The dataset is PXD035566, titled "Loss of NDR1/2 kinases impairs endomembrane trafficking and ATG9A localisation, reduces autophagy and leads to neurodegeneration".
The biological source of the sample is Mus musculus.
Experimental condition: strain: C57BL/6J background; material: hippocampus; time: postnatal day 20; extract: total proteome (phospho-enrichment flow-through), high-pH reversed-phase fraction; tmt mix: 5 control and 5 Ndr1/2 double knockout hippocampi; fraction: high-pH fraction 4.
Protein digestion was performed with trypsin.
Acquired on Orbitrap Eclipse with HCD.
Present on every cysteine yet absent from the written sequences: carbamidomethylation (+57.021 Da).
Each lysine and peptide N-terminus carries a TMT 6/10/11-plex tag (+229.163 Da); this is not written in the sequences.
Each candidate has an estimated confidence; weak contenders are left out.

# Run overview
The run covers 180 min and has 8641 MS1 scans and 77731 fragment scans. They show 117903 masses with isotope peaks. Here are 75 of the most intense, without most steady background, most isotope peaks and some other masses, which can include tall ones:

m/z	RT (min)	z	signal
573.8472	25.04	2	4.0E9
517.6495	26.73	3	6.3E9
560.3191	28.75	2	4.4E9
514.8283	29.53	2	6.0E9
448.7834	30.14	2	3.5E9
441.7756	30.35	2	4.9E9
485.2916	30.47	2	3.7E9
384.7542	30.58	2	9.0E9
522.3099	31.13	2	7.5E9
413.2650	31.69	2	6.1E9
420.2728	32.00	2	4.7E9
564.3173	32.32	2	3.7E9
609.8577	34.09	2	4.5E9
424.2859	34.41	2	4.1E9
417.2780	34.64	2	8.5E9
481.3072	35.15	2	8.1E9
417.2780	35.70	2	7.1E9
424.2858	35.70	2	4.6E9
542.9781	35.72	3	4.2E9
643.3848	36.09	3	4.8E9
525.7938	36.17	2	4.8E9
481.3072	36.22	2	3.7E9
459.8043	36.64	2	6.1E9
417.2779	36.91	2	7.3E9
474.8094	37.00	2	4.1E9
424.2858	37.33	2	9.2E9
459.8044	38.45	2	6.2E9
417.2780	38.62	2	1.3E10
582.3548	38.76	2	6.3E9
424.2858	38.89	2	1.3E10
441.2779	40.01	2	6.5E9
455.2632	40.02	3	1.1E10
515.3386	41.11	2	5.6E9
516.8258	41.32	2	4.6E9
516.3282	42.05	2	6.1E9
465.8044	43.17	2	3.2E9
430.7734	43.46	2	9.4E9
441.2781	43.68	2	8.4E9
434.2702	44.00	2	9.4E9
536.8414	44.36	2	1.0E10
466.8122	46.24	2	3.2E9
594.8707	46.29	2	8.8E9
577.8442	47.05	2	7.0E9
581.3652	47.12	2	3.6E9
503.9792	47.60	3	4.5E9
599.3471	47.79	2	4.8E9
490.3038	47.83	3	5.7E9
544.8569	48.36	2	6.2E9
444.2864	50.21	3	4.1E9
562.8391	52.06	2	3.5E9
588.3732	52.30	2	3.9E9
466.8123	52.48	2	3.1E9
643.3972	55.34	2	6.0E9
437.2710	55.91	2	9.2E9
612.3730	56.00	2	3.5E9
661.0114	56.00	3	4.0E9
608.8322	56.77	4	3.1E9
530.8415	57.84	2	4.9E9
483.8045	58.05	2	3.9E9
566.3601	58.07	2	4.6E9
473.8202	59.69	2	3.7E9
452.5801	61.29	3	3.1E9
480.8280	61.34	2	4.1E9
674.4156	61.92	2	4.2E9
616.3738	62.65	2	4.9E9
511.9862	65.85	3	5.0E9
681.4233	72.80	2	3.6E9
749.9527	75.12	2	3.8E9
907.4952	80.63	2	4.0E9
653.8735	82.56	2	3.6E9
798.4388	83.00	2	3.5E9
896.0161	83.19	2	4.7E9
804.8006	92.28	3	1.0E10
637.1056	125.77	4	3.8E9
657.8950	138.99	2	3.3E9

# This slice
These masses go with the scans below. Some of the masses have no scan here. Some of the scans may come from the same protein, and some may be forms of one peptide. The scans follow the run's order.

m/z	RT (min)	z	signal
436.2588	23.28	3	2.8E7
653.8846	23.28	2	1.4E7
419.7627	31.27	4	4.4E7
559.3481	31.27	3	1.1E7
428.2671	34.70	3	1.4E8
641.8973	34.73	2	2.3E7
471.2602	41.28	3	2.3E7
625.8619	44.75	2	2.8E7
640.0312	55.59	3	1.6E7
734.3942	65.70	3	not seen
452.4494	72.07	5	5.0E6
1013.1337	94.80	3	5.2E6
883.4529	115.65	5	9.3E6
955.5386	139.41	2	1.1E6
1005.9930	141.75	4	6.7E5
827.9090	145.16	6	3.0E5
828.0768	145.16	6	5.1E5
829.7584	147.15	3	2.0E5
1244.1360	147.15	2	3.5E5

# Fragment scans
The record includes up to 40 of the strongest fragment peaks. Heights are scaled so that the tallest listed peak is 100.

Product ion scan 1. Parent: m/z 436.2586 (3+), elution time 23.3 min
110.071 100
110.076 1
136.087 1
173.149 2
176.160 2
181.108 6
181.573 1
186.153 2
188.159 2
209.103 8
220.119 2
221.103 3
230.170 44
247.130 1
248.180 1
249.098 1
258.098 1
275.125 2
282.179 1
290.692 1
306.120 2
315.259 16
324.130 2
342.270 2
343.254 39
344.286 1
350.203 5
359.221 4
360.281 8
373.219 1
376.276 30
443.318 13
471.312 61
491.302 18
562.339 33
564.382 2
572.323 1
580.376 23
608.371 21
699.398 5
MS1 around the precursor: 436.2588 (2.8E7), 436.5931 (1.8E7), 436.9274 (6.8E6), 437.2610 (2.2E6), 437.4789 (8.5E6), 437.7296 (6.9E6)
Assignment: LQHHADK
Estimated confidence: secure, 99%
Peaks accounted for:
- 110.071: H immonium
- 471.312: b2
- 230.170: cleaved tag
- 343.254: b1
- 562.339: y3
- 376.276: y1
- 580.376: a3
- 608.371: b3
- 491.302: y2
- 315.259: a1
- 443.318: a2
- 209.103: int. HA
- 181.108: int. HA-CO
- 350.203: y4++
- 699.398: y4
- 275.125: int. HH
- 324.130: int. HAD
- 247.130: int. HH-CO
- 373.219: b4++

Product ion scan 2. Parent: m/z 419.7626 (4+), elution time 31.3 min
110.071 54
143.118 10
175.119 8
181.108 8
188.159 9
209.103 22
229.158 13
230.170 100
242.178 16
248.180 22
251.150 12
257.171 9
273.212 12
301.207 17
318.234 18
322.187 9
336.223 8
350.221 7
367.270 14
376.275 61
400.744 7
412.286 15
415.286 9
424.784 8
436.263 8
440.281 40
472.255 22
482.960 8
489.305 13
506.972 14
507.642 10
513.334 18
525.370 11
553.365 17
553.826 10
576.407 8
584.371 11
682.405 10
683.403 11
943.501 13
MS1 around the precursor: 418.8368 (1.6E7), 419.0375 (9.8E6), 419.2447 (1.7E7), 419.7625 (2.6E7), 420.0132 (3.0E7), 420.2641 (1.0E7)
Assignment: ARIEEDKK
Estimated confidence: secure, 99%
Peaks accounted for:
- 230.170: cleaved tag
- 376.275: y1
- 440.281: b2-NH3
- 472.255: b6++
- 553.365: b3-NH3
- 301.207: b1
- 367.270: y2++
- 943.501: b6
- 489.305: y4++
- 229.158: b2++
- 273.212: a1
- 553.826: y5++
- 682.405: b4-NH3
- 424.784: y3++
- 350.221: b4++

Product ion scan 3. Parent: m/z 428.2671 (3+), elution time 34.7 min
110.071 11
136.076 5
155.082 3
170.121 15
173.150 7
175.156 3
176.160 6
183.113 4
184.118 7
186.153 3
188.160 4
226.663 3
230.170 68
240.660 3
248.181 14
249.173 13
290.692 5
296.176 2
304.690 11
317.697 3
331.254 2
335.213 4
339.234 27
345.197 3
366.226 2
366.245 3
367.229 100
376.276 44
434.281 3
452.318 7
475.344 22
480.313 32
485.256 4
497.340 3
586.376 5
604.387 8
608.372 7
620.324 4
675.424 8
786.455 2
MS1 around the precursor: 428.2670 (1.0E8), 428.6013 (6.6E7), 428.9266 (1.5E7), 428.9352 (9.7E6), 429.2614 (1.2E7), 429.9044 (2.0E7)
Assignment: HLQAEVK
Estimated confidence: secure, 99%
Peaks accounted for:
- 367.229: b1
- 230.170: cleaved tag
- 376.276: y1
- 480.313: b2
- 339.234: a1
- 475.344: y2
- 110.071: H immonium
- 304.690: b3++
- 675.424: y4
- 604.387: y3
- 184.118: b1++
- 608.372: b3
- 452.318: a2
- 586.376: y3-H2O
- 240.660: b2++
- 296.176: b3-NH3++
- 786.455: y5-NH3

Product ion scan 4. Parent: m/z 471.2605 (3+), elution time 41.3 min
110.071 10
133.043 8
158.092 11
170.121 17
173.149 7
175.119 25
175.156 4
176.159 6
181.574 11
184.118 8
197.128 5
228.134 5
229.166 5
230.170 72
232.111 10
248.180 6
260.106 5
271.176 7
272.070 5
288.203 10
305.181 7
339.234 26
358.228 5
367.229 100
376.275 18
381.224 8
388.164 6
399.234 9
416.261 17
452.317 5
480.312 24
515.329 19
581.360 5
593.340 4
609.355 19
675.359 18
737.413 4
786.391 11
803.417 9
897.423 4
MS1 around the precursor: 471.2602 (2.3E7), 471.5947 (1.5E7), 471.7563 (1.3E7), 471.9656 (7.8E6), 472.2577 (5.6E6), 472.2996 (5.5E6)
Assignment: HLEQCVQLR
Estimated confidence: secure, 99%
Peaks accounted for:
- 367.229: b1
- 230.170: cleaved tag
- 339.234: a1
- 175.119: y1
- 480.312: b2
- 609.355: b3
- 515.329: y4
- 675.359: y5
- 416.261: y3
- 158.092: y1-NH3
- 786.391: y6-NH3
- 288.203: y2
- 110.071: H immonium
- 232.111: int. CV-CO
- 399.234: y3-NH3
- 803.417: y6
- 184.118: b1++
- 133.043: C(cam) immonium
- 271.176: y2-NH3
- 305.181: b3++
- 388.164: int. QCV
- 228.134: int. VQ
- 260.106: int. CV
- 581.360: a3
- 452.317: a2
- 737.413: b4

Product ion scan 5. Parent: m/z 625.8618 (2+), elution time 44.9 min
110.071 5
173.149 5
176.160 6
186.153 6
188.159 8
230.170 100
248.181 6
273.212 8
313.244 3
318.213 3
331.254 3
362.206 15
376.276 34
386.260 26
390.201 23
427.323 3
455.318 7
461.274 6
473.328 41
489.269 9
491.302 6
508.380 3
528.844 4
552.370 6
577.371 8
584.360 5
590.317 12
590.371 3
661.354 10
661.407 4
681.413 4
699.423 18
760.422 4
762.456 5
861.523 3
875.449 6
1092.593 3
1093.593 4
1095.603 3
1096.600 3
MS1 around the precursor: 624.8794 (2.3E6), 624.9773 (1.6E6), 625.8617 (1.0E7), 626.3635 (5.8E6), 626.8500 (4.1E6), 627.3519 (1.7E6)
Assignment: CVTAVDK
Estimated confidence: secure, 99%
Peaks accounted for:
- 230.170: cleaved tag
- 376.276: y1
- 390.201: b1
- 362.206: a1
- 590.317: b3
- 661.354: b4
- 489.269: b2
- 461.274: a2
- 491.302: y2
- 875.449: b6
- 762.456: y5
- 661.407: y4
- 760.422: b5
- 590.371: y3
- 861.523: y6

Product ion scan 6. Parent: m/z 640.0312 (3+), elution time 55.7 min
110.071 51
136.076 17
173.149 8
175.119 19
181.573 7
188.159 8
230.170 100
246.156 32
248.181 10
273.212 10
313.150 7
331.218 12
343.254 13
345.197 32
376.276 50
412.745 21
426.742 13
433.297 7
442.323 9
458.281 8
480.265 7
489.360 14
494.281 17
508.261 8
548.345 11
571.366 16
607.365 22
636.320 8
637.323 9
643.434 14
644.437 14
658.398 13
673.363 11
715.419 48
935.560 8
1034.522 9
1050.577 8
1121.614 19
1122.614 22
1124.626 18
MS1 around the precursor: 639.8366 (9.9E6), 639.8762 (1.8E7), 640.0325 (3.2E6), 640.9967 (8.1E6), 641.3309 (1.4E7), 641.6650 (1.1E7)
Assignment: LVESGHYASQQIK
Estimated confidence: secure, 99%
Peaks accounted for:
- 230.170: cleaved tag
- 110.071: H immonium
- 376.276: y1
- 715.419: b5
- 136.076: Y immonium
- 571.366: b3
- 489.360: y2
- 343.254: b1
- 658.398: b4
- 426.742: b6++
- 442.323: b2

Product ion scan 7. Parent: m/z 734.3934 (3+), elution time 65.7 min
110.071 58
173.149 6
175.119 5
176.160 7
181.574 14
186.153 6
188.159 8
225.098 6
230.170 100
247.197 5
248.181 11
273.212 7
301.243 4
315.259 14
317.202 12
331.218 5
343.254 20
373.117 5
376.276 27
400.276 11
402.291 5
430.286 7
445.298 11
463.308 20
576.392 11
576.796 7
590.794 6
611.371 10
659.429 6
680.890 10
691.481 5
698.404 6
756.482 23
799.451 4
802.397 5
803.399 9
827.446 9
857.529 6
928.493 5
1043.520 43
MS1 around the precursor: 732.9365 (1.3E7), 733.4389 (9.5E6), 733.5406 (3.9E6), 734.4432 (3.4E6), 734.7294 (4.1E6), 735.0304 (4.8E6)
Assignment: LGPNSETDHVTPM[Oxidation]ISK selected as M+1
Estimated confidence: probable, 95%
Peaks accounted for:
- 230.170: cleaved tag
- 110.071: H immonium
- 1043.520: b8
- 376.276: y1
- 756.482: y5-CH4SO
- 343.254: b1
- 463.308: y2
- 315.259: a1
- 400.276: b2
- 445.298: y2-H2O
- 576.392: y3
- 611.371: b4
- 827.446: b6
- 857.529: y6-CH4SO
- 698.404: b5
- 590.794: b9++
- 659.429: y4-CH4SO
- 928.493: b7
- 799.451: a6

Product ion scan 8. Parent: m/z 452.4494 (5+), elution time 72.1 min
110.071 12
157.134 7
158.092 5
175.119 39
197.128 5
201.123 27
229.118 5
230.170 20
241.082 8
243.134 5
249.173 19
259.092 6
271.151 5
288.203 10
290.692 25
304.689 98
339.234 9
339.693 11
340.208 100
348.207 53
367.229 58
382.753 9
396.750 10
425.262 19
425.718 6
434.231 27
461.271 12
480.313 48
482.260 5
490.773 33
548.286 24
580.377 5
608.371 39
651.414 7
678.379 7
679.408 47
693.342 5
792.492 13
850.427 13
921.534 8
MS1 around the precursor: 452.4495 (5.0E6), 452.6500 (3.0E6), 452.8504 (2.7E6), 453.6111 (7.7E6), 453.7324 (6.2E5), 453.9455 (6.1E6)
Assignment: HLQALEELDLGDNRHLR
Estimated confidence: secure, 99%
Peaks accounted for:
- 340.208: b4++
- 304.689: b3++
- 367.229: b1
- 348.207: y5++
- 480.313: b2
- 679.408: b4
- 608.371: b3
- 175.119: y1
- 490.773: y8++
- 201.123: int. LD-CO
- 434.231: y7++
- 548.286: y9++
- 230.170: cleaved tag
- 425.262: y3
- 792.492: b5
- 850.427: y7-NH3
- 461.271: b6++
- 110.071: H immonium
- 339.693: y5-NH3++
- 288.203: y2
- 396.750: b5++
- 339.234: a1
- 921.534: b6
- 241.082: int. EE-H2O
- 651.414: a4
- 678.379: y5-NH3
- 259.092: int. EE
- 425.718: y7-NH3++
- 243.134: int. LE
- 158.092: y1-NH3
- 271.151: int. NR
- 580.377: a3
- 482.260: y8-NH3++
- 229.118: int. LD

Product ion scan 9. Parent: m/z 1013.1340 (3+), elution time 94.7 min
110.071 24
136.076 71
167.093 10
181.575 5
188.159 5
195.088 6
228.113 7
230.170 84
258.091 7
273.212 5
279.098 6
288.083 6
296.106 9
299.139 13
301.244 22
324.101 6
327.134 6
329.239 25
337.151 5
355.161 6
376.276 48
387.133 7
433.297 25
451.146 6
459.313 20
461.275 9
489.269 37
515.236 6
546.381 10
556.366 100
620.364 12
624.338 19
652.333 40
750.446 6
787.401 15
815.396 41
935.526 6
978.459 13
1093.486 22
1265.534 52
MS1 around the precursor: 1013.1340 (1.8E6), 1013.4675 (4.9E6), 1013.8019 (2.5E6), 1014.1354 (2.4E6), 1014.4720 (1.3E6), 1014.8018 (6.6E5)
Assignment: VCYYYDGDIGNYYYGQGHPM[Oxidation]K
Estimated confidence: probable, 85%
Peaks accounted for:
- 556.366: y3-CH4SO
- 230.170: cleaved tag
- 136.076: Y immonium
- 1265.534: b8
- 376.276: y1
- 815.396: b4
- 652.333: b3
- 489.269: b2
- 329.239: b1
- 110.071: H immonium
- 301.244: a1
- 1093.486: b6
- 459.313: y2-CH4SO
- 624.338: a3
- 787.401: a4
- 299.139: int. YY-CO
- 978.459: b5
- 620.364: y3
- 167.093: int. GH-CO
- 296.106: int. CY-CO
- 461.275: a2
- 195.088: int. GH
- 451.146: int. YDGD
- 935.526: y7-CH4SO
- 279.098: int. YD
- 324.101: int. CY
- 327.134: int. YY
- 750.446: y5-CH4SO
- 288.083: int. DGD

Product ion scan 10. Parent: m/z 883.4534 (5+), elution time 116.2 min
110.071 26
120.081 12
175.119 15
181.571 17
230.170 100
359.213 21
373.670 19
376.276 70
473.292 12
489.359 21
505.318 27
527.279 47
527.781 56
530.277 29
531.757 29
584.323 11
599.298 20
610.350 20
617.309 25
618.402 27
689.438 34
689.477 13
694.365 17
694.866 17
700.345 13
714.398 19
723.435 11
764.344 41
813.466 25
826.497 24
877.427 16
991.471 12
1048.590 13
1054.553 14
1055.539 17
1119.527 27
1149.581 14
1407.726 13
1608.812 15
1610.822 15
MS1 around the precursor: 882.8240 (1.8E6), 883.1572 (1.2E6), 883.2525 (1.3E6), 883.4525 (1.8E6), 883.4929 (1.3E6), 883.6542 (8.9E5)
Assignment: NGESM[Oxidation]LNAGLITASSLQEAEQLQREHEQFQHAIEK selected as M+2
Estimated confidence: probable, 90%
Peaks accounted for:
- 230.170: cleaved tag
- 376.276: y1
- 764.344: b5
- 689.438: y4
- 530.277: b3
- 505.318: y2
- 618.402: y3
- 1119.527: b9
- 110.071: H immonium
- 617.309: b4
- 826.497: y5
- 599.298: b4-H2O
- 877.427: b6
- 700.345: b5-CH4SO
- 120.081: F immonium
- 991.471: b7

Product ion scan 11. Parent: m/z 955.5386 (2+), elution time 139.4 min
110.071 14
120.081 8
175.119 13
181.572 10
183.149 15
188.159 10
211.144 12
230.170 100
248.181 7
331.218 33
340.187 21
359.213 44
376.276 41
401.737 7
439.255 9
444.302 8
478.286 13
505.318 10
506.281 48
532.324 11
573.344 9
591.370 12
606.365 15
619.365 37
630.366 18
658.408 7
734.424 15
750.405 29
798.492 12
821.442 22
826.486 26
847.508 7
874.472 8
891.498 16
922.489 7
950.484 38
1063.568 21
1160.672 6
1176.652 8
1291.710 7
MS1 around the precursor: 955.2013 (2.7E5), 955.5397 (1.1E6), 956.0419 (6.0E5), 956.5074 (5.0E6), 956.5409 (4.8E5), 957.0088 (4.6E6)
Assignment: EFIMAELLQTEK
Estimated confidence: uncertain, 50%
Next best: EFIMAELIQTEK (uncertain, 50%)
The sequence fits with Ile and with Leu.
Peaks accounted for, taking the likeliest candidate:
- 230.170: cleaved tag
- 506.281: b2
- 359.213: b1
- 376.276: y1
- 950.484: b6
- 619.365: b3
- 331.218: a1
- 750.405: b4
- 821.442: b5
- 1063.568: b7
- 734.424: y4
- 606.365: y3
- 478.286: a2
- 591.370: a3
- 505.318: y2
- 1176.652: b8
- 120.081: F immonium
- 847.508: y5
- 922.489: a6
- 1291.710: y9
- 1160.672: y8
Probable second peptide in the scan: TLEGPVPLEVIVIDQNDNRPIFR (3+), giving y1 175.119, b2 444.302, y4 532.324, b3 573.344, b4 630.366, b6 826.486

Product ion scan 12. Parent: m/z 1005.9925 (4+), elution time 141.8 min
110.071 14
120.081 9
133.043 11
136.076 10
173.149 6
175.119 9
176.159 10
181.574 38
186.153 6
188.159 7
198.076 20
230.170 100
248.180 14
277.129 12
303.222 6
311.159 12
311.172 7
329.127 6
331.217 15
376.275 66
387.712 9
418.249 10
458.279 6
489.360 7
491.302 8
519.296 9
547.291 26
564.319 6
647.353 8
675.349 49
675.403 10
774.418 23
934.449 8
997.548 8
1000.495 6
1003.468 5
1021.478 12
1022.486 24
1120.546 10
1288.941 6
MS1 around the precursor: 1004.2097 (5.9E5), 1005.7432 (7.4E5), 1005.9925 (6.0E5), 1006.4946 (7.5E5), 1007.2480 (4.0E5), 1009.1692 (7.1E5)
Assignment: TSEQVCSVLESLEQEYKREEDWCGGADK selected as M+1
Estimated confidence: probable, 85%
Peaks accounted for:
- 230.170: cleaved tag
- 376.275: y1
- 675.349: b4
- 547.291: b3
- 1022.486: y7
- 774.418: b5
- 331.217: b1
- 1021.478: b7
- 133.043: C(cam) immonium
- 136.076: Y immonium
- 418.249: b2
- 1120.546: b8
- 519.296: a3
- 934.449: b6
- 491.302: y2
- 647.353: a4
- 1000.495: y21+++
- 303.222: a1
- 1003.468: b7-H2O

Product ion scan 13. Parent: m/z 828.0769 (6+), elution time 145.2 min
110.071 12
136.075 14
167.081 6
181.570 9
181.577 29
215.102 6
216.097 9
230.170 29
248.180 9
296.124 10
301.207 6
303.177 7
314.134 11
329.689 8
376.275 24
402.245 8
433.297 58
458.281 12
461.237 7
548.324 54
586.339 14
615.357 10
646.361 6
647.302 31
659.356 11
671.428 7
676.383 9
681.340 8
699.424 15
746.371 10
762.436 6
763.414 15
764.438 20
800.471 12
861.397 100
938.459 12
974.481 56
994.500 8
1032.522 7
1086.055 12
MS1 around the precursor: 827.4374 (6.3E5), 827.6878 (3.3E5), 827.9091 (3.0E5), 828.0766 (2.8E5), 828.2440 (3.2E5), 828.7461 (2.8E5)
Assignment: ACGEVDLPSELQDLEDAIHHHQGIYEHITLAYSEVSQDGK selected as M+1
Estimated confidence: probable, 90%
Peaks accounted for:
- 861.397: b6
- 433.297: y2
- 974.481: b7
- 548.324: y3
- 647.302: b4
- 230.170: cleaved tag
- 376.275: y1
- 763.414: y5
- 136.075: Y immonium
- 110.071: H immonium
- 659.356: y4-NH3
- 314.134: int. PSE
- 296.124: int. PSE-H2O
- 746.371: b5
- 676.383: y4
- 216.097: int. SQ
- 329.689: y4-H2O++
- 461.237: b2
- 215.102: int. VD
- 301.207: b1

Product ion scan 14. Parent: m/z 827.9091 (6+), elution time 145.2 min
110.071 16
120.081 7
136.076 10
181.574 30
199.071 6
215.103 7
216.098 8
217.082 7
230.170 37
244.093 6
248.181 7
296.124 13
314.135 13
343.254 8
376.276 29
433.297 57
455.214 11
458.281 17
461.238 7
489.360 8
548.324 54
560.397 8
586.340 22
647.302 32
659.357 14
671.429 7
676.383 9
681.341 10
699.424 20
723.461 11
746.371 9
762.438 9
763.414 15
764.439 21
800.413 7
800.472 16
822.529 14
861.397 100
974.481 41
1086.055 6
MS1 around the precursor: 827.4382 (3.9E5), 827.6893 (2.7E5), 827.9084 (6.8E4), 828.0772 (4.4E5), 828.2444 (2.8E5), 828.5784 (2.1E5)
Assignment: ACGEVDLPSELQDLEDAIHHHQGIYEHITLAYSEVSQDGK
Estimated confidence: probable, 90%
Peaks accounted for:
- 861.397: b6
- 433.297: y2
- 548.324: y3
- 974.481: b7
- 230.170: cleaved tag
- 647.302: b4
- 376.276: y1
- 110.071: H immonium
- 763.414: y5
- 659.357: y4-NH3
- 314.135: int. PSE
- 296.124: int. PSE-H2O
- 136.076: Y immonium
- 746.371: b5
- 676.383: y4
- 216.098: int. SQ
- 461.238: b2
- 215.103: int. VD
- 217.082: int. SE
- 199.071: int. SE-H2O
- 244.093: int. QD

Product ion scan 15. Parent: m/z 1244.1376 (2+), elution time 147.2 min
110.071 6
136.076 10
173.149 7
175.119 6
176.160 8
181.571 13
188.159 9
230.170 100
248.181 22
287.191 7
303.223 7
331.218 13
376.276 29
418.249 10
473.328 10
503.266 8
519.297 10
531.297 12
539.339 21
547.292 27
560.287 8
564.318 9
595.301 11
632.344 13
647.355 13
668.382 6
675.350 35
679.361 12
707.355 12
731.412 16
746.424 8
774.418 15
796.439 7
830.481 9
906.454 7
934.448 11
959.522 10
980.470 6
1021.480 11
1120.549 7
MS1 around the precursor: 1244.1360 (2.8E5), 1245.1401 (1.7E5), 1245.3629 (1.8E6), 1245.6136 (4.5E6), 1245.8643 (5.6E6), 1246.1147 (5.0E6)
Assignment: TSEQVCSVLESLEQEYK
Estimated confidence: secure, 99%
Peaks accounted for:
- 230.170: cleaved tag
- 675.350: b4
- 376.276: y1
- 547.292: b3
- 539.339: y2
- 774.418: b5
- 647.355: a4
- 331.218: b1
- 934.448: b6
- 1021.480: b7
- 418.249: b2
- 519.297: a3
- 136.076: Y immonium
- 746.424: a5
- 796.439: y4
- 1120.549: b8
- 303.223: a1
- 906.454: a6
- 668.382: y3

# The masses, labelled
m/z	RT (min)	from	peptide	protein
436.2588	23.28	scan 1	LQHHADK	Trio
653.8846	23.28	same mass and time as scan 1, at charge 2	LQHHADK	Trio
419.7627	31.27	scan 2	ARIEEDKK	Hdac2
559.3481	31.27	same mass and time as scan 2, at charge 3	ARIEEDKK	Hdac2
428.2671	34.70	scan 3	HLQAEVK	Trio (or a close relative)
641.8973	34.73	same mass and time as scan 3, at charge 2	HLQAEVK	Trio (or a close relative)
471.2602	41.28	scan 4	HLEQCVQLR	Trio
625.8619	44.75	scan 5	CVTAVDK	Trio
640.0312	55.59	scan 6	LVESGHYASQQIK	Trio
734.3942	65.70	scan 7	LGPNSETDHVTPM[Oxidation]ISK selected as M+1	Trio
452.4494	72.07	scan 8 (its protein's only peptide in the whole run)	HLQALEELDLGDNRHLR	Rtn4rl2 (rests on one peptide)
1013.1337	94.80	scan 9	VCYYYDGDIGNYYYGQGHPM[Oxidation]K	Hdac2
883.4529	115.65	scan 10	NGESM[Oxidation]LNAGLITASSLQEAEQLQREHEQFQHAIEK selected as M+2	Trio
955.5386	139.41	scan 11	EFIMAELLQTEK (I or L uncertain)	Trio (or a close relative)
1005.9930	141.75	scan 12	TSEQVCSVLESLEQEYKREEDWCGGADK selected as M+1	Trio
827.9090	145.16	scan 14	ACGEVDLPSELQDLEDAIHHHQGIYEHITLAYSEVSQDGK	Trio
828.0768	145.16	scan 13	ACGEVDLPSELQDLEDAIHHHQGIYEHITLAYSEVSQDGK selected as M+1	Trio
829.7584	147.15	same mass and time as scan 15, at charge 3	TSEQVCSVLESLEQEYK	Trio
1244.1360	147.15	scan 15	TSEQVCSVLESLEQEYK	Trio

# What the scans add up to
- Scans 1, 3, 4, 5, 6, 7, 10, 11, 12, 13, 14 and 15: 11 peptides of Triple functional domain protein (Trio, Q0KL02). These scans cover residues 408-420, 467-506, 828-834, 902-917, 925-959, 1019-1062, 1220-1226 and 1294-1305 of its 3102 residues. 2 of the peptides could also come from a close relative.
- Scans 2 and 9: 2 peptides of Histone deacetylase 2 (Hdac2, P70288). These scans cover residues 12-32 and 445-452 of its 488 residues.